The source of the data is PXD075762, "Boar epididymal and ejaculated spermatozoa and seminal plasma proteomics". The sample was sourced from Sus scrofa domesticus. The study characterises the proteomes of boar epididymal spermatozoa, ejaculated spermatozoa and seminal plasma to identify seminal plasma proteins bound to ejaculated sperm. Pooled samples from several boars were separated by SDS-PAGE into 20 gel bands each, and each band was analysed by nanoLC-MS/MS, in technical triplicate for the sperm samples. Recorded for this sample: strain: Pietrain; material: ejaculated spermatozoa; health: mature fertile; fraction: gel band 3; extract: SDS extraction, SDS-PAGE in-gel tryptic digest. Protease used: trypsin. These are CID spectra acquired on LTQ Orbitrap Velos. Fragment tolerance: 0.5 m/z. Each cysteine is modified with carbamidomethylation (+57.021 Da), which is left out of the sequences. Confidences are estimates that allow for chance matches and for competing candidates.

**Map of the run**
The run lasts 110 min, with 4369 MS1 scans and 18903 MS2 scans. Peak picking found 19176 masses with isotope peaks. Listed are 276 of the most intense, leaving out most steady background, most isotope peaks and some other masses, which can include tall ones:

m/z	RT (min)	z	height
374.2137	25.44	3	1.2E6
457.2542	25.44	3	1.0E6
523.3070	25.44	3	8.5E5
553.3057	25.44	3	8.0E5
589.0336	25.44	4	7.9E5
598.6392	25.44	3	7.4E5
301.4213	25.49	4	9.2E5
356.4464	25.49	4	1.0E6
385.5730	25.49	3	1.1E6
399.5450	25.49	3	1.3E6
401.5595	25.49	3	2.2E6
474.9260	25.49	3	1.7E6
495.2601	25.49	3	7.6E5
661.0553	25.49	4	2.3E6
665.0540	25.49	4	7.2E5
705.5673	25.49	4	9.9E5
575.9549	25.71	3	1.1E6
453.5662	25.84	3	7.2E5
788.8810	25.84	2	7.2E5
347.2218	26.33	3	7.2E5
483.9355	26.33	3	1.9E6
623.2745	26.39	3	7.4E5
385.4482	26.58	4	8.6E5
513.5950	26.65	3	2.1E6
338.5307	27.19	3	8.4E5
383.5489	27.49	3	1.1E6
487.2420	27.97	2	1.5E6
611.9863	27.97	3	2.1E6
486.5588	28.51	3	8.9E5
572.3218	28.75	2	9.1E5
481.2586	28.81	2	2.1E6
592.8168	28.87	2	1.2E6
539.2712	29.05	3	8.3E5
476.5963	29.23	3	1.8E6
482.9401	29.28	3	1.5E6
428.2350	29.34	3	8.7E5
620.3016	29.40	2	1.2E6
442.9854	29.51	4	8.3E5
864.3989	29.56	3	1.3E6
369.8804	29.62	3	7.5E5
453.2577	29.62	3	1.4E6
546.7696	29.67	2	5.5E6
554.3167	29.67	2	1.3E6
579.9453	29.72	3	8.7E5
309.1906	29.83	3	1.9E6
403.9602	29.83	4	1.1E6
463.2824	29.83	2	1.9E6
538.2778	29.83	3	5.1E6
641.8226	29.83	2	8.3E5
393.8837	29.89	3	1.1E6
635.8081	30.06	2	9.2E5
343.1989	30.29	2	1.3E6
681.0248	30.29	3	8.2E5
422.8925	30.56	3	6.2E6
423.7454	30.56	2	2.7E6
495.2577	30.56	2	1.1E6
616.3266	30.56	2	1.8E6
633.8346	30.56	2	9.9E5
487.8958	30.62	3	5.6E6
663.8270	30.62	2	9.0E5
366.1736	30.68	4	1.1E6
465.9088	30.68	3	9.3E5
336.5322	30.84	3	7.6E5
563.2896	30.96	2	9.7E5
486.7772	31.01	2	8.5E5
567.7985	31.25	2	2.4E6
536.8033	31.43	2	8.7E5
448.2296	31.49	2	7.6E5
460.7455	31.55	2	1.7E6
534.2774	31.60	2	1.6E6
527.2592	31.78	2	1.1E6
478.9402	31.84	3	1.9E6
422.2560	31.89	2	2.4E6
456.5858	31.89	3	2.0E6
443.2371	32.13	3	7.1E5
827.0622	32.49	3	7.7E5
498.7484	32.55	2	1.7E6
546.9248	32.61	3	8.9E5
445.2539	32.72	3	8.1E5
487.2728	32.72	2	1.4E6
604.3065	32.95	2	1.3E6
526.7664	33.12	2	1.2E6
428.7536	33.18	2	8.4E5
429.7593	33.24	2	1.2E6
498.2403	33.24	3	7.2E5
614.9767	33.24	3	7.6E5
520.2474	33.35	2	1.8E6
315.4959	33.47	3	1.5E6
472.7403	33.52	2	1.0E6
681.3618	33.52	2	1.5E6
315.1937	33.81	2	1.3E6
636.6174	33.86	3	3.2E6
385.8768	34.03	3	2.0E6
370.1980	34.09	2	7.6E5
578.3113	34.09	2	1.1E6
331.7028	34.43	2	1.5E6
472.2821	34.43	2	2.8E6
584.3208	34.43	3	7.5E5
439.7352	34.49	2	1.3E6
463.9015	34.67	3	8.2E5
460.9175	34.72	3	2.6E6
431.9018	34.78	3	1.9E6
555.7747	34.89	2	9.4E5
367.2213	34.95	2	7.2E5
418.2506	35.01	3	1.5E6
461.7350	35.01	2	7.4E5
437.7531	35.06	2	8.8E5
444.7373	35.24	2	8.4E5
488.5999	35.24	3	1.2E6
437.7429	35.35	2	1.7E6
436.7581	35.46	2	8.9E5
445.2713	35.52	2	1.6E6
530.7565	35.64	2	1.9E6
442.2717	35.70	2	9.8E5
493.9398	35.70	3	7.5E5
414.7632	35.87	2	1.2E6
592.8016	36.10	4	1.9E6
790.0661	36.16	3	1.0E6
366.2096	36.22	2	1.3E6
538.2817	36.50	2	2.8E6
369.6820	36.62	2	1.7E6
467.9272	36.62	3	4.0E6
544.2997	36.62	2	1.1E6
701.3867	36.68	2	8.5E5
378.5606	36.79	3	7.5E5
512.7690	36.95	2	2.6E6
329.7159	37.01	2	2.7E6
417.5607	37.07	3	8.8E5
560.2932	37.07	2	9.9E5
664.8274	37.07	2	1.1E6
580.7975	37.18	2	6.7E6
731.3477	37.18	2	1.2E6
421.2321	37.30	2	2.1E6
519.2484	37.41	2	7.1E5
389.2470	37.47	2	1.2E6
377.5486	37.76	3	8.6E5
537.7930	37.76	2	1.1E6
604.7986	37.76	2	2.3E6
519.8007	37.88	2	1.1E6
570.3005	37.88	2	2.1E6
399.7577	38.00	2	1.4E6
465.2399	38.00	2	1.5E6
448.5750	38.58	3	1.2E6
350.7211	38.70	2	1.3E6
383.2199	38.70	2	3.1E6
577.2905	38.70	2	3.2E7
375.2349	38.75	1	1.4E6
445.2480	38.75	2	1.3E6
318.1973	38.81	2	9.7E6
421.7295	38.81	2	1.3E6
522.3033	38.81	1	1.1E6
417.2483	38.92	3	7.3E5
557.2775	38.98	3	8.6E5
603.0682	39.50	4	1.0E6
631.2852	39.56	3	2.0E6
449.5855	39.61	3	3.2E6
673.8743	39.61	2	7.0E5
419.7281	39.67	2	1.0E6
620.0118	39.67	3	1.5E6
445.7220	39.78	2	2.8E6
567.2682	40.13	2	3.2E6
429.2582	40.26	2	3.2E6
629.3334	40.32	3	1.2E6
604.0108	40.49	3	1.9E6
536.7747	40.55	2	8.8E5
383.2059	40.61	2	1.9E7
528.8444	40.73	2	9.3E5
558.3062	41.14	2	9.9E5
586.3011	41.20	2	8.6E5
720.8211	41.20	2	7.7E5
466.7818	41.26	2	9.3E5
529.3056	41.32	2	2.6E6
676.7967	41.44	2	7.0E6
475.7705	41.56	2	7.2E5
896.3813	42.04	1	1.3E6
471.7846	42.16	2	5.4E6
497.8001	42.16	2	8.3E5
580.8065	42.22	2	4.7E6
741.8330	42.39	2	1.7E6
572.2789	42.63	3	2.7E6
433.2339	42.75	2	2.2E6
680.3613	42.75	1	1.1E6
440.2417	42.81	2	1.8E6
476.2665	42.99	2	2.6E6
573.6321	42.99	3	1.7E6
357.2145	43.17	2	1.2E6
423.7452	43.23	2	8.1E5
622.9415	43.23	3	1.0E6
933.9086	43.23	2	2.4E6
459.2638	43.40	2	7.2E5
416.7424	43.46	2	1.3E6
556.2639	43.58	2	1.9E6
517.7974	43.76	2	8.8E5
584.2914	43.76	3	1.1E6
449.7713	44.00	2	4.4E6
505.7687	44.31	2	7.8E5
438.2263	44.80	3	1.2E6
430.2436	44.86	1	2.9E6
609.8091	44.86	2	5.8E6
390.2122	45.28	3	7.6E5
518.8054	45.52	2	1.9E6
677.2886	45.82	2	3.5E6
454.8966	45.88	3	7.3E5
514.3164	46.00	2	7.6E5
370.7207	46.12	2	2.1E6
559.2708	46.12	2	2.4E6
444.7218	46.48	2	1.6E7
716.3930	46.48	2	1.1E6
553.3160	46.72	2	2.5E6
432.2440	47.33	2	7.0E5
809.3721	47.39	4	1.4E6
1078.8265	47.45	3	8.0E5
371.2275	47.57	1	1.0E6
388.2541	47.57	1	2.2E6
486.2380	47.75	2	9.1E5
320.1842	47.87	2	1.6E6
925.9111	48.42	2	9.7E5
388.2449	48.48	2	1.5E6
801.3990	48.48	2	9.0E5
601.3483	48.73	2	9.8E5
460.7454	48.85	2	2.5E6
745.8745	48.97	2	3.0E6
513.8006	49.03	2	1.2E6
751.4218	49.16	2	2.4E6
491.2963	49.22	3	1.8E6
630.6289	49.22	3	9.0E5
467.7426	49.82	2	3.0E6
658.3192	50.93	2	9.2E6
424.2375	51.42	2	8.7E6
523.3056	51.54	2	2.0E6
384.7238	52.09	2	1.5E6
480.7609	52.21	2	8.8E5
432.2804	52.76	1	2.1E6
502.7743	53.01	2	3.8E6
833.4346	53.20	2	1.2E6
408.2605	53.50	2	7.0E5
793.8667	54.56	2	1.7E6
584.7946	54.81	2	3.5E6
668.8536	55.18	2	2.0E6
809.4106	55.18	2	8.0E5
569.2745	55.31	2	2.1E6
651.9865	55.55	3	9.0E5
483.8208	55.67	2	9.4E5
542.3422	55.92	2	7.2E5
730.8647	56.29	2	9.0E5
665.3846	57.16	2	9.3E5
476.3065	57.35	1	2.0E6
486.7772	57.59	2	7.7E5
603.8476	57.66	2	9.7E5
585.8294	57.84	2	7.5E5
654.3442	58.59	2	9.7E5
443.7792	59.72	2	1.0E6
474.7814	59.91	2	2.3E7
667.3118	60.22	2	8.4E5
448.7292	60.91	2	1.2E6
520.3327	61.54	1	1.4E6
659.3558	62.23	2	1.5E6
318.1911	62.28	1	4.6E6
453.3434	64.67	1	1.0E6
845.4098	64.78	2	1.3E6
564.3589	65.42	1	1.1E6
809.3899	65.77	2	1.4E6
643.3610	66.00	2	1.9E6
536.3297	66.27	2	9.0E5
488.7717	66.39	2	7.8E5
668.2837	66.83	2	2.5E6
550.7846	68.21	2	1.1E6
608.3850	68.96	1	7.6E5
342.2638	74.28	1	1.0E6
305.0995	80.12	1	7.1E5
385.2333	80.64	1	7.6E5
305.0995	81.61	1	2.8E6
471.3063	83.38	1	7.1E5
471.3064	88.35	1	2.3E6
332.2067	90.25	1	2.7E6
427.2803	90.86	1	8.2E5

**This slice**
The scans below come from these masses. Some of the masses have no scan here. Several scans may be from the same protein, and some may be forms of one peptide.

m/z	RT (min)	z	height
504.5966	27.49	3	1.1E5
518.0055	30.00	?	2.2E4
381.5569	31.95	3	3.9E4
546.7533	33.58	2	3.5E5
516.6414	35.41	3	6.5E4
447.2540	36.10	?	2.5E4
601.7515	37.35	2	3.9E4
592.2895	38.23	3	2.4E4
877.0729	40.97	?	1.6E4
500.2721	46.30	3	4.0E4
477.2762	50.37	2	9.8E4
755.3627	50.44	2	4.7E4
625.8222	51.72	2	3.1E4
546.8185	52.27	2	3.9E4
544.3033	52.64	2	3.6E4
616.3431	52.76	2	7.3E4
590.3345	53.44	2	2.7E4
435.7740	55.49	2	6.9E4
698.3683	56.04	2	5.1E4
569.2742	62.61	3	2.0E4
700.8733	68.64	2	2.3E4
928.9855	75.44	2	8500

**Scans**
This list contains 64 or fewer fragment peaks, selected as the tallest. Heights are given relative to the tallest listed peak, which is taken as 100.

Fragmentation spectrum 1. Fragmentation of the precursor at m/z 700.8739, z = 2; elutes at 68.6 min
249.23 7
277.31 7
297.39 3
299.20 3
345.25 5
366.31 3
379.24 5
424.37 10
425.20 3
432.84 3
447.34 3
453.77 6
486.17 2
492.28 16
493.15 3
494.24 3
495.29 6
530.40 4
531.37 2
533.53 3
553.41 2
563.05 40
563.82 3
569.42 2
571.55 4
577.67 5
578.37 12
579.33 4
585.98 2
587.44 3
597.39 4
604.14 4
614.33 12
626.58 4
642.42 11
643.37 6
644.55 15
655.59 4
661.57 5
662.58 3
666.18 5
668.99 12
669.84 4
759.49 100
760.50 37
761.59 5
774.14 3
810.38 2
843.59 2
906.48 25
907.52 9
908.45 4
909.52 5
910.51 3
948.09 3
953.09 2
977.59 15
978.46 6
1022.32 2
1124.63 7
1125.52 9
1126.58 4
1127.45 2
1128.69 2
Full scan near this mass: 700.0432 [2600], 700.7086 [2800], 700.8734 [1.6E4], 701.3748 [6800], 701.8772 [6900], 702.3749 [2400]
Peptide candidates:
1) IYFAM(+15.99)PAVFAVR: confident, 99%
Annotation:
mz,ion
345.25,y3
492.28,y4
759.49,y7
906.48,y8
453.77,y8 2+
977.59,y9
1124.63,y10
563.05,y10 2+
644.55,y11 2+
277.31,b2
424.37,b3
495.29,b4
642.42,b5
810.38,b7
909.52,b8
249.23,a2
614.33,a5
425.20,b3 iso1
493.15,y4 iso1
643.37,b5 iso1
760.50,y7 iso1
907.52,y8 iso1
910.51,b8 iso1
978.46,y9 iso1

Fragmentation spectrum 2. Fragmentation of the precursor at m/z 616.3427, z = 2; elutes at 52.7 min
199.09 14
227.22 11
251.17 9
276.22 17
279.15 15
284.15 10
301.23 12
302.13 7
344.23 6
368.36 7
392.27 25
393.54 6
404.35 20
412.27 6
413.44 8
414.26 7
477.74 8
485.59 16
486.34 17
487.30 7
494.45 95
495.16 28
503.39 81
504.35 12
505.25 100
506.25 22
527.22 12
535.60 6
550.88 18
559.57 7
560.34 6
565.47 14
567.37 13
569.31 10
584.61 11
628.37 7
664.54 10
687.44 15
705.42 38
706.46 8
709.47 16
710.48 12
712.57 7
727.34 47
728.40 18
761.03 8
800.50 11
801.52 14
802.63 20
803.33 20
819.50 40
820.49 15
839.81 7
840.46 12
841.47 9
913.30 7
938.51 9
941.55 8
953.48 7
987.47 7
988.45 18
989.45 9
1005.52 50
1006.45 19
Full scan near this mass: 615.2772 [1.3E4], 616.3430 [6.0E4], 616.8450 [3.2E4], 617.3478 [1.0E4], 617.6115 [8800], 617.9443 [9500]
Peptide candidates:
1) LLWNTVTQTR: confident, 99%
Annotation:
mz,ion
276.22,y2
404.35,y3
505.25,y4
705.42,y6
819.50,y7
1005.52,y8
503.39,y8 2+
227.22,b2
413.44,b3
527.22,b4
628.37,b5
727.34,b6
687.44,y6-H2O
344.23,y6-H2O 2+
987.47,y8-H2O
494.45,y8-H2O 2+
709.47,b6-H2O
938.51,b8-H2O
800.50,a7
506.25,y4 iso1
706.46,y6 iso1
728.40,b6 iso1
820.49,y7 iso1
1006.45,y8 iso1

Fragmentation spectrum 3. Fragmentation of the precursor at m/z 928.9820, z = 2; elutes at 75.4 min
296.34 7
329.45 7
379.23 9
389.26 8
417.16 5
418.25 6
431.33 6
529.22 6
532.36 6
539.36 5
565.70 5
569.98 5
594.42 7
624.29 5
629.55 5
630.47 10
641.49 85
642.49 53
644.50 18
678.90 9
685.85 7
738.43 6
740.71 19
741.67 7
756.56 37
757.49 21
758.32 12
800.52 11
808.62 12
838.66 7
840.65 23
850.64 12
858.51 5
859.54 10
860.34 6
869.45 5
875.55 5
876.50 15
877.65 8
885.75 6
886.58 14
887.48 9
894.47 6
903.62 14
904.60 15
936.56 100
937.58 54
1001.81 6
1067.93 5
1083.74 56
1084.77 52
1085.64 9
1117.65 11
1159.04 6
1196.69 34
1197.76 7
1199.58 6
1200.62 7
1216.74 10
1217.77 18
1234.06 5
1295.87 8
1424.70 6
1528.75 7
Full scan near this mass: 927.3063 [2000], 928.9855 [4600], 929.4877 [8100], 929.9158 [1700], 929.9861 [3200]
Peptide candidates:
1) GW(+31.99)NTGLLFPVVPSQGPR: unlikely, 35%
Annotation:
mz,ion
329.45,y3
641.49,y6
740.71,y7
936.56,y9
1083.74,y10
1196.69,y11
1117.65,b10
1216.74,b11
1528.75,b14
624.29,y6-NH3
644.50,b6-NH3
756.56,b7-H2O
903.62,b8-H2O
904.60,b8-NH3
1199.58,b11-NH3
1295.87,b12-H2O
741.67,y7 iso1
937.58,y9 iso1
1197.76,y11 iso1

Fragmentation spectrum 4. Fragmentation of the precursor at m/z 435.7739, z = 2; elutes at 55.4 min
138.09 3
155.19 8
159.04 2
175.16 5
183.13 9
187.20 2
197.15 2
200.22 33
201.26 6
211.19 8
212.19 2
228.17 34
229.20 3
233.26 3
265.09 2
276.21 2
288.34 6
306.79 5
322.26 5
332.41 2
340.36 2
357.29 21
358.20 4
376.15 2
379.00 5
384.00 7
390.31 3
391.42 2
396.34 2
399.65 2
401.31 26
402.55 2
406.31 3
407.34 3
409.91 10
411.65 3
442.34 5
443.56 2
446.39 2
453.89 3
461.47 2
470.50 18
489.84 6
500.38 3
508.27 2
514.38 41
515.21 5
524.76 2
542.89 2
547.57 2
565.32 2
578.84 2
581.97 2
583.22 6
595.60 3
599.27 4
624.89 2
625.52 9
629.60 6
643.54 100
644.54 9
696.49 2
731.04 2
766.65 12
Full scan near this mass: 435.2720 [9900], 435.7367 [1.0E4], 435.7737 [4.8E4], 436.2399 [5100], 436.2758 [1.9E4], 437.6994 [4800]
Peptide candidates:
1) NLEILLR: confident, 99%
Annotation:
mz,ion
175.16,y1
288.34,y2
401.31,y3
514.38,y4
643.54,y5
228.17,b2
357.29,b3
470.50,b4
696.49,b6
625.52,y5-H2O
211.19,b2-NH3
200.22,a2
358.20,b3 iso1
515.21,y4 iso1
644.54,y5 iso1

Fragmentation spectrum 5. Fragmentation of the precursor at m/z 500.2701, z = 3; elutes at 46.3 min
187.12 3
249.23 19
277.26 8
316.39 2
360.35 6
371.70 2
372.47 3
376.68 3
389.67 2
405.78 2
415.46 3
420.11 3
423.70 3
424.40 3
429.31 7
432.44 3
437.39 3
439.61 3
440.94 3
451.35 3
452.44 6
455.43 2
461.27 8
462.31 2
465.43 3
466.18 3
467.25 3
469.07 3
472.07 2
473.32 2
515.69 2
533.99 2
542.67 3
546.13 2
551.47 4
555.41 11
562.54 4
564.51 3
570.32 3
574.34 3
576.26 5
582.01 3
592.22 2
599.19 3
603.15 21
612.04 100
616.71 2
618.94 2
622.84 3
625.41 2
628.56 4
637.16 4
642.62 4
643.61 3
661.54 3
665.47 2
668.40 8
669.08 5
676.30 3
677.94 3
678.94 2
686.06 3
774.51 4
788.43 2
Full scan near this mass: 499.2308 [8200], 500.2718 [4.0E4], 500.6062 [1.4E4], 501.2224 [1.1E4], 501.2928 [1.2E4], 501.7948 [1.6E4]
Peptide candidates:
1) YLIDHPVSLTGAGR: confident, 99%
Annotation:
mz,ion
360.35,y4
461.27,y5
574.34,y6
661.54,y7
555.41,y11 2+
612.04,y12 2+
668.40,y13 2+
277.26,b2
603.15,y12-H2O 2+
249.23,a2
462.31,y5 iso1

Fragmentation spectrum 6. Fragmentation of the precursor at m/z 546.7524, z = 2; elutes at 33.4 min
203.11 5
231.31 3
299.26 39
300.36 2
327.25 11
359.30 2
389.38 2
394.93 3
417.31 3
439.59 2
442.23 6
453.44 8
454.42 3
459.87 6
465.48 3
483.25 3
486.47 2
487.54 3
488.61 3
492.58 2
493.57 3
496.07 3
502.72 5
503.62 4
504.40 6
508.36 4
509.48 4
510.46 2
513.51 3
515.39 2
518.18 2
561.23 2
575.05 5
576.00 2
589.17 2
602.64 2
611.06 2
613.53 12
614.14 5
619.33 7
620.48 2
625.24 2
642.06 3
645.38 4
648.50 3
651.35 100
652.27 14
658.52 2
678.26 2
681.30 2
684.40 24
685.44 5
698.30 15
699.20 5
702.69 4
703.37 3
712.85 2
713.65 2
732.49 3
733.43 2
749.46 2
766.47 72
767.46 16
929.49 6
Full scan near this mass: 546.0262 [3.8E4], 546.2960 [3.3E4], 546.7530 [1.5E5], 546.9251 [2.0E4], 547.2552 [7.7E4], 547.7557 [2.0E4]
Peptide candidates:
1) YYDFQQTK: probable, 95%
Annotation:
mz,ion
504.40,y4
651.35,y5
766.47,y6
327.25,b2
442.23,b3
749.46,y6-NH3
299.26,a2
652.27,y5 iso1
767.46,y6 iso1

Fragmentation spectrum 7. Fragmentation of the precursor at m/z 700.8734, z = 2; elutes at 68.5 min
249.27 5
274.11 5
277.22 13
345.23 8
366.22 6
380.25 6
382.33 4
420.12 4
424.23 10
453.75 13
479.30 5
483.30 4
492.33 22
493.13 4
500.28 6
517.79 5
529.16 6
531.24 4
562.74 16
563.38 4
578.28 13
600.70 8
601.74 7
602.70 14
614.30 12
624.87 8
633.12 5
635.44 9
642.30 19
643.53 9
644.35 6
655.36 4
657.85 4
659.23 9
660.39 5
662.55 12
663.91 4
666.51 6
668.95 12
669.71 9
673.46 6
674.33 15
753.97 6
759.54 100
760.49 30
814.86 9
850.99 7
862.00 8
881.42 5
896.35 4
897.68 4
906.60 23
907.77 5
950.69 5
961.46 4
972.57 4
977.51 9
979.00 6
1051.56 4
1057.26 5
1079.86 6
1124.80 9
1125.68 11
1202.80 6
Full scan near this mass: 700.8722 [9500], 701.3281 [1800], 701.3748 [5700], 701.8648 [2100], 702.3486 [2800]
The same precursor as scan 1 and at about the same time. The peaks in common include that scan's b5, y3, y4, y7, y8, y8 2+, y9 and y10.
Peptide candidates:
1) IYFAM(+15.99)PAVFAVR: confident, 99%
Annotation:
mz,ion
274.11,y2
345.23,y3
492.33,y4
662.55,y6
759.54,y7
380.25,y7 2+
906.60,y8
453.75,y8 2+
977.51,y9
1124.80,y10
277.22,b2
424.23,b3
642.30,b5
249.27,a2
614.30,a5
760.49,y7 iso1
907.77,y8 iso1

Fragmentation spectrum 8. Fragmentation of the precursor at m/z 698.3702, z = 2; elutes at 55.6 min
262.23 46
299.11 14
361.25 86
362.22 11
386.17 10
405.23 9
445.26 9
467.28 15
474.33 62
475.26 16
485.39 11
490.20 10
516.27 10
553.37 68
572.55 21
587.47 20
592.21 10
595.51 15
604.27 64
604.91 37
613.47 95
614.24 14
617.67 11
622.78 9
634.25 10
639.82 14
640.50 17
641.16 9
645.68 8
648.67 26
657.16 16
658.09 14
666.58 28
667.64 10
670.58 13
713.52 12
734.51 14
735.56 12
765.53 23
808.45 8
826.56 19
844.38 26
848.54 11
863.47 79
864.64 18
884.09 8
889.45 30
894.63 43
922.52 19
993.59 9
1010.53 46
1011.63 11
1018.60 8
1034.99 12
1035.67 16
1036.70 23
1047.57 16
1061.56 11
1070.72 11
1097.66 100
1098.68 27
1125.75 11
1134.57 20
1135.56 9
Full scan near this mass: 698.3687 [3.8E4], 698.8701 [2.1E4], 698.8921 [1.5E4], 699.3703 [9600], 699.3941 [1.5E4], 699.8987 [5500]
Peptide candidates:
1) VAQSFEM(+15.99)IIVSR: confident, 99%
Annotation:
mz,ion
262.23,y2
361.25,y3
474.33,y4
587.47,y5
734.51,y6
863.47,y7
1010.53,y8
1097.66,y9
613.47,y10 2+
299.11,b3
386.17,b4
922.52,b8
1035.67,b9
1134.57,b10
516.27,b5-NH3
1018.60,b9-NH3
362.22,y3 iso1
475.26,y4 iso1
864.64,y7 iso1
1011.63,y8 iso1
1098.68,y9 iso1
1135.56,b10 iso1

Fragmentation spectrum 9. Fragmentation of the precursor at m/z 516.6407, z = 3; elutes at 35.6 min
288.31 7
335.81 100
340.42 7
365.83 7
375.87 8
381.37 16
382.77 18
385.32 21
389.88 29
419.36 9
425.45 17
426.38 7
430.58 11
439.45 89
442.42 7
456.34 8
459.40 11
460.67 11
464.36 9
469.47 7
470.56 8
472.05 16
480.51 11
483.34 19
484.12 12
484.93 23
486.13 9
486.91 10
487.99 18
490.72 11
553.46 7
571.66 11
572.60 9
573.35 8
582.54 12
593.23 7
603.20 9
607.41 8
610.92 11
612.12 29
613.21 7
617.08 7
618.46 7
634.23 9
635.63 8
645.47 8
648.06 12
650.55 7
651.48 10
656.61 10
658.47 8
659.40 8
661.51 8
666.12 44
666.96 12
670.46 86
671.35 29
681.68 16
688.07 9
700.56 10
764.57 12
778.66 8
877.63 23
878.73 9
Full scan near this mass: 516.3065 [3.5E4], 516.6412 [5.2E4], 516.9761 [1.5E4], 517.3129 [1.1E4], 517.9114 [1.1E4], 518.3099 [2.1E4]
Peptide candidates:
1) LRQPSPVVPALQNK via the M+1 peak: likely, 80%
Annotation:
mz,ion
573.35,y5
670.46,y6
335.81,y6 2+
385.32,y7 2+
483.34,y9 2+
582.54,b5
340.42,b6 2+
778.66,b7
389.88,b7 2+
877.63,b8
439.45,b8 2+
487.99,b9 2+
661.51,b6-H2O
671.35,y6 iso1
878.73,b8 iso1

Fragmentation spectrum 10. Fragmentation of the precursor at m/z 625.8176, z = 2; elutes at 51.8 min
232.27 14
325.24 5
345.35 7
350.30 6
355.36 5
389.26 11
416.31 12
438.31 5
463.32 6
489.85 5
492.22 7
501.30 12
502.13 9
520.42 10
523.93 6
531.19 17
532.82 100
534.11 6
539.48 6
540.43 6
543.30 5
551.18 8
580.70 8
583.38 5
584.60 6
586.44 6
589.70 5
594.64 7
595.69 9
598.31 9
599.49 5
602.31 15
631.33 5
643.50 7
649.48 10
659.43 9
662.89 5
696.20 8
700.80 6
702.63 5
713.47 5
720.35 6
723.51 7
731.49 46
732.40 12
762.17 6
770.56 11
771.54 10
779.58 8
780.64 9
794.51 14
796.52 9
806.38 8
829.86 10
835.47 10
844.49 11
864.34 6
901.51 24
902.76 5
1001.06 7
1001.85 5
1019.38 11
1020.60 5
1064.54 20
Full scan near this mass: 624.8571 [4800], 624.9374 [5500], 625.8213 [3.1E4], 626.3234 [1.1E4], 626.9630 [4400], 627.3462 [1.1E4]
Peptide candidates:
1) SVYGLEADAIGR: probable, 90%
Annotation:
mz,ion
232.27,y2
345.35,y3
416.31,y4
531.19,y5
602.31,y6
731.49,y7
844.49,y8
901.51,y9
1064.54,y10
532.82,y10 2+
350.30,b3
520.42,b5
649.48,b6
720.35,b7
835.47,b8
1019.38,b10
713.47,y7-H2O
389.26,b4-H2O
631.33,b6-H2O
492.22,a5
732.40,y7 iso1

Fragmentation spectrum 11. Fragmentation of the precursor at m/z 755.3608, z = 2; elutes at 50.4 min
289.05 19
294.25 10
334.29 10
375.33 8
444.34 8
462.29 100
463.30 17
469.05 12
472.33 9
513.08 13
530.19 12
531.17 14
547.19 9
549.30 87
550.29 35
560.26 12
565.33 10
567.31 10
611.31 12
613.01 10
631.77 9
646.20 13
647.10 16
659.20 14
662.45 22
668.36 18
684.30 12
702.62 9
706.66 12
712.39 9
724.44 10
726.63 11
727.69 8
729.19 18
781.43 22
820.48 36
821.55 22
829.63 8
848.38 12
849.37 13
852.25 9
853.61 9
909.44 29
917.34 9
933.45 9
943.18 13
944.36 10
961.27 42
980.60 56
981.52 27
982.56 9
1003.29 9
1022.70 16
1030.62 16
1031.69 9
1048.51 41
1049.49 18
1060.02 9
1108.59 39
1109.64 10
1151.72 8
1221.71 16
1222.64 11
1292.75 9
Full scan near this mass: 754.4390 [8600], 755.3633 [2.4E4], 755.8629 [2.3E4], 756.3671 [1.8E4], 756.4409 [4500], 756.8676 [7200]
Peptide candidates:
1) GCALQCASLSPAFK: confident, 99%
Annotation:
mz,ion
294.25,y2
462.29,y4
549.30,y5
662.45,y6
375.33,y7 2+
820.48,y8
980.60,y9
1108.59,y10
1221.71,y11
611.31,y11 2+
1292.75,y12
647.10,y12 2+
289.05,b3
530.19,b5
848.38,b8
961.27,b9
1048.51,b10
444.34,y4-H2O
933.45,a9
463.30,y4 iso1
550.29,y5 iso1
821.55,y8 iso1
981.52,y9 iso1
1049.49,b10 iso1
1109.64,y10 iso1
1222.64,y11 iso1

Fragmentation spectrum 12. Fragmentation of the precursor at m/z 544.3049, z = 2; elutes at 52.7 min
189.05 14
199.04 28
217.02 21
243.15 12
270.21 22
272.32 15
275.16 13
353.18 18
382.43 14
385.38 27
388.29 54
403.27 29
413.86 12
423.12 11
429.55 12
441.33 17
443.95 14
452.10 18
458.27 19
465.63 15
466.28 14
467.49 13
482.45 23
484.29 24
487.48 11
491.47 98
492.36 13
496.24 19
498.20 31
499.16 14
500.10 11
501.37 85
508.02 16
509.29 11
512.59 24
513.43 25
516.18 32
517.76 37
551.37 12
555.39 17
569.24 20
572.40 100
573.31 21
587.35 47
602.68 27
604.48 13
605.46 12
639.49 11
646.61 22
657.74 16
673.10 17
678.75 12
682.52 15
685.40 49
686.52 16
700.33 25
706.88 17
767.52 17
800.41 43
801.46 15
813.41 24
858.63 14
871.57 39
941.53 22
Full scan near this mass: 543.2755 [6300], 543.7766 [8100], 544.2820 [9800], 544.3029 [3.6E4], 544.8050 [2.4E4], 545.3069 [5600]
Peptide candidates:
1) DTADLALLQK: confident, 99%
Annotation:
mz,ion
275.16,y2
388.29,y3
501.37,y4
572.40,y5
685.40,y6
800.41,y7
871.57,y8
217.02,b2
403.27,b4
516.18,b5
587.35,b6
700.33,b7
813.41,b8
941.53,b9
484.29,y4-NH3
555.39,y5-NH3
199.04,b2-H2O
270.21,b3-H2O
498.20,b5-H2O
569.24,b6-H2O
189.05,a2
499.16,b5-H2O iso1
573.31,y5 iso1
686.52,y6 iso1
801.46,y7 iso1

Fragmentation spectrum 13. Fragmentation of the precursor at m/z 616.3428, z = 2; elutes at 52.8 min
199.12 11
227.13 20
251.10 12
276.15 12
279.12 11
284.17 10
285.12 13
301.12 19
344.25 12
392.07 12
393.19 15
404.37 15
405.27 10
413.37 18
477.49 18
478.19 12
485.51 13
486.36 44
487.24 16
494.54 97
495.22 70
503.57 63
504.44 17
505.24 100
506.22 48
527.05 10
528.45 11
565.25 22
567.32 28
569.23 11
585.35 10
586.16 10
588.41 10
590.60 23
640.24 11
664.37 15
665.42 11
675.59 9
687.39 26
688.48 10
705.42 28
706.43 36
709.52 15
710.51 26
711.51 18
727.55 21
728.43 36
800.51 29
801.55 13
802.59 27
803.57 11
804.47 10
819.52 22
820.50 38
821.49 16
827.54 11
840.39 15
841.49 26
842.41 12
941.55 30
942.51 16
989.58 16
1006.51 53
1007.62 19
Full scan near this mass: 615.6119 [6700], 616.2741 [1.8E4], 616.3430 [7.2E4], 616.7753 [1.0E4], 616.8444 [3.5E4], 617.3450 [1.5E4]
Same precursor as scan 2 and at about the same time. Shared peaks include that scan's b3, b6, y2, y3, y4, y6, y7 and y8 2+.
Peptide candidates:
1) LLWNTVTQTR: confident, 99%
Annotation:
mz,ion
276.15,y2
404.37,y3
505.24,y4
705.42,y6
819.52,y7
503.57,y8 2+
227.13,b2
413.37,b3
727.55,b6
687.39,y6-H2O
709.52,b6-H2O
710.51,b6-NH3
199.12,a2
688.48,y6-H2O iso1

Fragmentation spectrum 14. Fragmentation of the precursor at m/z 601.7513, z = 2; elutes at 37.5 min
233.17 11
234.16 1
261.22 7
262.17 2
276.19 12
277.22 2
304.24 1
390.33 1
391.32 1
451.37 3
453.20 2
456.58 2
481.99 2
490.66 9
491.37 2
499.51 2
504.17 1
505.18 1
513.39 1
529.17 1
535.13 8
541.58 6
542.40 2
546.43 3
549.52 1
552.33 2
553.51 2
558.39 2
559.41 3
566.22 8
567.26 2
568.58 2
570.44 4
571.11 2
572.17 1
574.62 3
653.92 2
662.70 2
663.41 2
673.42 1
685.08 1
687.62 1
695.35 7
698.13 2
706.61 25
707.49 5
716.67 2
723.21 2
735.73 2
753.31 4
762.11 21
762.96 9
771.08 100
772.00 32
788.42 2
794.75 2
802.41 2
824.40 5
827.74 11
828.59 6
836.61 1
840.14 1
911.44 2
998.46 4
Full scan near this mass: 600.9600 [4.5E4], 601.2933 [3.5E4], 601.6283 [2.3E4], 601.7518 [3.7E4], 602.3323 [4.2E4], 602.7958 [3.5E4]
Peptide candidates:
1) GFSSEEDFER: probable, 90%
Annotation:
mz,ion
451.37,y3
566.22,y4
695.35,y5
824.40,y6
911.44,y7
998.46,y8
490.66,y8-H2O 2+
567.26,y4 iso1

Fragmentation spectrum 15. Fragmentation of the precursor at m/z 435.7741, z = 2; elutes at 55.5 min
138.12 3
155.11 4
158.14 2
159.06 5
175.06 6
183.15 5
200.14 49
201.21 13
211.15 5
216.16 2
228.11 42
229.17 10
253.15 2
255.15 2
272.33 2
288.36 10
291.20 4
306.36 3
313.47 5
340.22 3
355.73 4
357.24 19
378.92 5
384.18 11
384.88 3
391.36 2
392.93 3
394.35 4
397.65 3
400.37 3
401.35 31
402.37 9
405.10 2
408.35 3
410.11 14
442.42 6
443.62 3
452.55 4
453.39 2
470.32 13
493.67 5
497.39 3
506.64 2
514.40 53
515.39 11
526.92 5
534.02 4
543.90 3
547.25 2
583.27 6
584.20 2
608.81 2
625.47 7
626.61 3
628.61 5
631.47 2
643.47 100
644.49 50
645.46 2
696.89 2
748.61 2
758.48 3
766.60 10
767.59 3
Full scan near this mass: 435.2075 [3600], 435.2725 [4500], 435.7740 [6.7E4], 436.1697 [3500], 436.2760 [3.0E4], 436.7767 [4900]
The same precursor as scan 4 and at about the same time. Recurring here: that scan's b2, b3, b4, y2, y3, y4 and y5.
Peptide candidates:
1) NLEILLR: confident, 99%
Annotation:
mz,ion
288.36,y2
401.35,y3
514.40,y4
643.47,y5
228.11,b2
357.24,b3
470.32,b4
158.14,y1-NH3
497.39,y4-NH3
625.47,y5-H2O
211.15,b2-NH3
340.22,b3-NH3
200.14,a2
402.37,y3 iso1
515.39,y4 iso1
626.61,y5-H2O iso1
644.49,y5 iso1

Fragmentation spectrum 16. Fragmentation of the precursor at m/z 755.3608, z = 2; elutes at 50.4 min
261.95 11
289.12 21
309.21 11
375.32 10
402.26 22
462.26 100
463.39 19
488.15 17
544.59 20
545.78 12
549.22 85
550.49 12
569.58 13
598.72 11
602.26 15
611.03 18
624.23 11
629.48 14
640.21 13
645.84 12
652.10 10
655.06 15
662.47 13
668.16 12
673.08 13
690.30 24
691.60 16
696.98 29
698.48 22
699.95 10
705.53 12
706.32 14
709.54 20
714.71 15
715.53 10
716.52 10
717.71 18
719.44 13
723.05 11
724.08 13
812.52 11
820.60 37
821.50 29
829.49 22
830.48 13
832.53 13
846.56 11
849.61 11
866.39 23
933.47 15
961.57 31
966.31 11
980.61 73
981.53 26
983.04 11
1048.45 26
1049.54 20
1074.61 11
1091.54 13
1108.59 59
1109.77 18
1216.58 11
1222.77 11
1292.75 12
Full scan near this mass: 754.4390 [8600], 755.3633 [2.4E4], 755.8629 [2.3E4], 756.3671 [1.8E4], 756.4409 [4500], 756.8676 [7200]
Same precursor as scan 11 and at about the same time. Shared peaks include scan 11's y4, y5, y6, y7 2+, y8, y9, y10 and y12.
Peptide candidates:
1) GCALQCASLSPAFK: confident, 99%
Annotation:
mz,ion
462.26,y4
549.22,y5
662.47,y6
375.32,y7 2+
820.60,y8
980.61,y9
1108.59,y10
1292.75,y12
289.12,b3
402.26,b4
690.30,b6
961.57,b9
1048.45,b10
1216.58,b12
1091.54,y10-NH3
933.47,a9
463.39,y4 iso1
981.53,y9 iso1
1049.54,b10 iso1
1109.77,y10 iso1

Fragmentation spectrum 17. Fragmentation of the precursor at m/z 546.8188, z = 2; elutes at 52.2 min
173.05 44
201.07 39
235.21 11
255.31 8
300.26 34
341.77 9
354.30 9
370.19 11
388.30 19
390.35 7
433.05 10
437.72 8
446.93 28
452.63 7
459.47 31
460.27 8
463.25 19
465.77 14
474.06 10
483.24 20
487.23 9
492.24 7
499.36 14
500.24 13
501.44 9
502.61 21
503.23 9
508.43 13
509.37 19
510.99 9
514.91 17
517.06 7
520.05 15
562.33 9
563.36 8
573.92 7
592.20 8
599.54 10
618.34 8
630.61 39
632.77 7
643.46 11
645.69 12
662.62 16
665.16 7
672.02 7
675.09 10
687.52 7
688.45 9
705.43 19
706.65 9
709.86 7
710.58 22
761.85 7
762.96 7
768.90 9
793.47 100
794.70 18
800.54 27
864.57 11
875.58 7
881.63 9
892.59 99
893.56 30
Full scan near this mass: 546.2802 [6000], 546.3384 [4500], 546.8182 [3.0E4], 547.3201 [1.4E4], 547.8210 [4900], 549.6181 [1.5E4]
Peptide candidates:
1) SIVYEIIQK: confident, 99%
Annotation:
mz,ion
388.30,y3
630.61,y5
793.47,y6
892.59,y7
446.93,y7 2+
201.07,b2
300.26,b3
463.25,b4
705.43,b6
875.58,y7-NH3
687.52,b6-H2O
800.54,b7-H2O
173.05,a2
893.56,y7 iso1

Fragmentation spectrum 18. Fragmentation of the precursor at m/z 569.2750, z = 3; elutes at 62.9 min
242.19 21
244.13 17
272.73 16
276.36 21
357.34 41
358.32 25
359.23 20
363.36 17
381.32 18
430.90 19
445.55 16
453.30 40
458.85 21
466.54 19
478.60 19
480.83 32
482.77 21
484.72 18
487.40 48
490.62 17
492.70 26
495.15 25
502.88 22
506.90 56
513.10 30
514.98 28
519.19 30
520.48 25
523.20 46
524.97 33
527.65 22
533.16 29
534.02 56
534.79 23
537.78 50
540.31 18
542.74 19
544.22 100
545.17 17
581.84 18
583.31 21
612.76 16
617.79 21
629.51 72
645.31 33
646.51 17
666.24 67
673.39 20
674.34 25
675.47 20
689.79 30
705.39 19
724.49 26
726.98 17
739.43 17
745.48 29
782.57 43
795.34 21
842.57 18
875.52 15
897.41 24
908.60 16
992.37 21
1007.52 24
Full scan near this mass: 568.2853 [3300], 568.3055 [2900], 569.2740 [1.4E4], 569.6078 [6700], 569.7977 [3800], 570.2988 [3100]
Peptide candidates: no confident match

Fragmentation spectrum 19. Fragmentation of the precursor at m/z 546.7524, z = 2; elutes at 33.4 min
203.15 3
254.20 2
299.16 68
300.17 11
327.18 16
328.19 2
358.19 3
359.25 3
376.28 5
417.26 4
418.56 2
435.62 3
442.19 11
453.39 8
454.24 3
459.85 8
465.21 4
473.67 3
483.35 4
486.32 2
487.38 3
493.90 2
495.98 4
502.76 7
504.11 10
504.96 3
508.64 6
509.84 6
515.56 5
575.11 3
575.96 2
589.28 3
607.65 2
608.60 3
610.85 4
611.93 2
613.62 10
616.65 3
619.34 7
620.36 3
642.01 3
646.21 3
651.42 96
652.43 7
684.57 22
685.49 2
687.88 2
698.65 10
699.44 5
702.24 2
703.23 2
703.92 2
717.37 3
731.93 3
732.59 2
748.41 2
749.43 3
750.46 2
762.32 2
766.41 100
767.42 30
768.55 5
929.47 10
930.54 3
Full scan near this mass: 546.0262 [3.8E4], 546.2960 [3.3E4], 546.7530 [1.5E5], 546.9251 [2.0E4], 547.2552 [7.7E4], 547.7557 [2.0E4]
Same precursor as scan 6 and at about the same time. The peaks in common include that scan's b2, b3, y5 and y6.
Peptide candidates:
1) YYDFQQTK: confident, 99%
Annotation:
mz,ion
376.28,y3
651.42,y5
766.41,y6
929.47,y7
327.18,b2
442.19,b3
589.28,b4
717.37,b5
358.19,y3-H2O
486.32,y4-H2O
487.38,y4-NH3
748.41,y6-H2O
749.43,y6-NH3
299.16,a2
652.43,y5 iso1
767.42,y6 iso1
930.54,y7 iso1

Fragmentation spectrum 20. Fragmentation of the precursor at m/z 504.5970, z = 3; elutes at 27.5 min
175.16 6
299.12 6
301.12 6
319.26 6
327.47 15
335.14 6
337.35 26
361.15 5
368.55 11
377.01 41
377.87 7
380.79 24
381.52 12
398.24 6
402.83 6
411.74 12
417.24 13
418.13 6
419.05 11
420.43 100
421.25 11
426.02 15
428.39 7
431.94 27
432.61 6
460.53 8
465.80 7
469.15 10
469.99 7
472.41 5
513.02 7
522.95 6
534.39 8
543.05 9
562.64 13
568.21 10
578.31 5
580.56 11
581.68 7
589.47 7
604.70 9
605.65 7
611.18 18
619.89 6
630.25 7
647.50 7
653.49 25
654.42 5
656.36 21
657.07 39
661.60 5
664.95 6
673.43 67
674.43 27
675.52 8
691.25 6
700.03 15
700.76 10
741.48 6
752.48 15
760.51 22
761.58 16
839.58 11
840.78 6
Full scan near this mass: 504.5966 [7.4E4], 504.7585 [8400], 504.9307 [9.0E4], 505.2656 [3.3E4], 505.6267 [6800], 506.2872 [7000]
Peptide candidates:
1) VRGDPQVSPLQCR: confident, 99%
Annotation:
mz,ion
175.16,y1
673.43,y5
337.35,y5 2+
760.51,y6
380.79,y6 2+
543.05,y9 2+
428.39,b4
653.49,b6
327.47,b6 2+
752.48,b7
377.01,b7 2+
839.58,b8
420.43,b8 2+
469.15,b9 2+
589.47,b11 2+
580.56,b11-H2O 2+
654.42,b6 iso1
674.43,y5 iso1
840.78,b8 iso1

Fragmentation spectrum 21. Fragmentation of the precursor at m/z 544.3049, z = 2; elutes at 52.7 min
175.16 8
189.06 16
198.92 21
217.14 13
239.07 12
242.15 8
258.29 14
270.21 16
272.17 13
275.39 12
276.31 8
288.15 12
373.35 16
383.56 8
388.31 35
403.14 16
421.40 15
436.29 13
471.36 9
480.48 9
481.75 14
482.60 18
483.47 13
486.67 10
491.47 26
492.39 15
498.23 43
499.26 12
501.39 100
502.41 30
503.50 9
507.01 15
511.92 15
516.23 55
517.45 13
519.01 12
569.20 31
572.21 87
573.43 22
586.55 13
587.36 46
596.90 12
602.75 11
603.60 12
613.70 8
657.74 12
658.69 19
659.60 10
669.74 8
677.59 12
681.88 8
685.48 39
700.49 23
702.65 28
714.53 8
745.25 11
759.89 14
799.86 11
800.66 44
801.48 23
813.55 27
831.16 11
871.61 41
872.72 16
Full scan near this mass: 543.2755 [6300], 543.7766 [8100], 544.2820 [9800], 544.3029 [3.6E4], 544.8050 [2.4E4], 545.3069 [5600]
The same precursor as scan 12 and at about the same time. The peaks in common include that scan's b6, b7, b8, y3, y4, y6, y7 and y8.
Peptide candidates:
1) DTADLALLQK: confident, 99%
Annotation:
mz,ion
388.31,y3
501.39,y4
685.48,y6
800.66,y7
871.61,y8
436.29,y8 2+
217.14,b2
288.15,b3
403.14,b4
516.23,b5
587.36,b6
700.49,b7
813.55,b8
270.21,b3-H2O
498.23,b5-H2O
189.06,a2
499.26,b5-H2O iso1
502.41,y4 iso1
801.48,y7 iso1
872.72,y8 iso1

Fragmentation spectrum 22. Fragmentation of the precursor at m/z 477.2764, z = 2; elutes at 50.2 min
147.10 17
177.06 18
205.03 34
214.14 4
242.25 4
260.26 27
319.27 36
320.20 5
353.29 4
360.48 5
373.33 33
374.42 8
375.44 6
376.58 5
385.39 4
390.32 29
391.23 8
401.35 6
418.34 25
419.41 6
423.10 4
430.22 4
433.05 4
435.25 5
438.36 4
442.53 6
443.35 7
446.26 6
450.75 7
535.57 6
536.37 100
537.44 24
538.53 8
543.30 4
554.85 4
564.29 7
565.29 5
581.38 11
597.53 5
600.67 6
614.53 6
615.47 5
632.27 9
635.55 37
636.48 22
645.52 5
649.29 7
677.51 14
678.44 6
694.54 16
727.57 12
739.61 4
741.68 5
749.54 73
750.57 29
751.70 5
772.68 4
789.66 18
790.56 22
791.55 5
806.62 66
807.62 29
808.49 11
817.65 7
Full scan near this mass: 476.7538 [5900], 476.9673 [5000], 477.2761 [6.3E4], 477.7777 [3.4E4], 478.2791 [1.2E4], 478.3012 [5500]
Peptide candidates:
1) FGNVYILK: confident, 99%
Annotation:
mz,ion
147.10,y1
260.26,y2
373.33,y3
536.37,y4
635.55,y5
749.54,y6
806.62,y7
205.03,b2
319.27,b3
418.34,b4
581.38,b5
694.54,b6
242.25,y2-H2O
401.35,b4-NH3
564.29,b5-NH3
677.51,b6-NH3
790.56,b7-NH3
177.06,a2
390.32,a4
374.42,y3 iso1
419.41,b4 iso1
537.44,y4 iso1
678.44,b6-NH3 iso1
750.57,y6 iso1
791.55,b7-NH3 iso1

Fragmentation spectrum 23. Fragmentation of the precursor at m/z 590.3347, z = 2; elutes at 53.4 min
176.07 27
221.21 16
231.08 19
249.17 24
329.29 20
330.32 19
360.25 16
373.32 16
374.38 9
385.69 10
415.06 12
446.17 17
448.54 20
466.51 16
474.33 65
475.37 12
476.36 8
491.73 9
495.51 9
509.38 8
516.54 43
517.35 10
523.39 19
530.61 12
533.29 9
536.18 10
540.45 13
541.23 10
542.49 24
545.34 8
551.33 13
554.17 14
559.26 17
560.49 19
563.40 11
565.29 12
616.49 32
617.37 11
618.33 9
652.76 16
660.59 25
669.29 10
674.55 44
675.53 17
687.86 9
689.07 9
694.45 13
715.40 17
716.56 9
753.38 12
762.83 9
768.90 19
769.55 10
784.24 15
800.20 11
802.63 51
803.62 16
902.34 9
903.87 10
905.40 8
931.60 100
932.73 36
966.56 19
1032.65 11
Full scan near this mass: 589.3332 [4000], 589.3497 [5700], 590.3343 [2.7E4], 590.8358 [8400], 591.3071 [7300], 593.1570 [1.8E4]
Peptide candidates:
1) FTEQSLTILK: confident, 99%
Annotation:
mz,ion
373.32,y3
474.33,y4
674.55,y6
802.63,y7
931.60,y8
466.51,y8 2+
1032.65,y9
249.17,b2
231.08,b2-H2O
360.25,b3-H2O
221.21,a2
475.37,y4 iso1
675.53,y6 iso1
803.62,y7 iso1
932.73,y8 iso1

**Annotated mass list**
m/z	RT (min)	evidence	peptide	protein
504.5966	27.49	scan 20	VRGDPQVSPLQCR	COL18A1
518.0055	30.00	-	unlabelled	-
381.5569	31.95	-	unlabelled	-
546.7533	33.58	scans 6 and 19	YYDFQQTK	ABC transporter domain-containing protein (A0A8D0TL81)
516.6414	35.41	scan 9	LRQPSPVVPALQNK via the M+1 peak (uncertain)	CSPP1, if the peptide is right
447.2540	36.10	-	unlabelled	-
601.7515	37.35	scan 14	GFSSEEDFER	ABC transporter domain-containing protein (A0A8D0TL81)
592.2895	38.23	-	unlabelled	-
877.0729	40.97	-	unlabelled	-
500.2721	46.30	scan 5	YLIDHPVSLTGAGR	AXDND1
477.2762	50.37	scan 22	FGNVYILK	ABC transporter domain-containing protein (A0A8D0TL81)
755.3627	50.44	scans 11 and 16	GCALQCASLSPAFK	Hsph1
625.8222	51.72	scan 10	SVYGLEADAIGR	a variant or close relative of ABC transporter domain-containing protein (A0A8D0TL81)
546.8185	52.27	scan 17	SIVYEIIQK	PLCZ
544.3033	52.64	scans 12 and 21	DTADLALLQK	AXDND1
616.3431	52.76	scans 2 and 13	LLWNTVTQTR	ABC transporter domain-containing protein (A0A8D0TL81)
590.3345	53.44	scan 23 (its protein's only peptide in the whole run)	FTEQSLTILK	Calpain catalytic domain-containing protein (A0A8D1XFI1) (rests on one peptide)
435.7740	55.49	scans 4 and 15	NLEILLR	ABC transporter domain-containing protein (A0A8D0TL81)
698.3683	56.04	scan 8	VAQSFEM(+15.99)IIVSR	Solute carrier family 2, facilitated glucose transporter member 5 (A0A8D1G8U0)
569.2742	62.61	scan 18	unlabelled	-
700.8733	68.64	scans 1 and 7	IYFAM(+15.99)PAVFAVR	ABC transporter domain-containing protein (A0A8D0TL81)
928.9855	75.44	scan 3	GW(+31.99)NTGLLFPVVPSQGPR (only a guess)	ABC transporter domain-containing protein (A0A8D0TL81), if the peptide is right

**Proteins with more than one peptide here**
- Scans 1, 2, 4, 6, 7, 10, 13, 14, 15, 19 and 22: 7 peptides of ABC transporter domain-containing protein (A0A8D0TL81) or of its close relatives. Scan 3 may belong here too.
- Scans 5, 12 and 21: 2 peptides of Axonemal dynein light chain domain containing 1 (AXDND1, A0A287APG7). These scans cover residues 106-119 and 439-448 of its 1011 residues.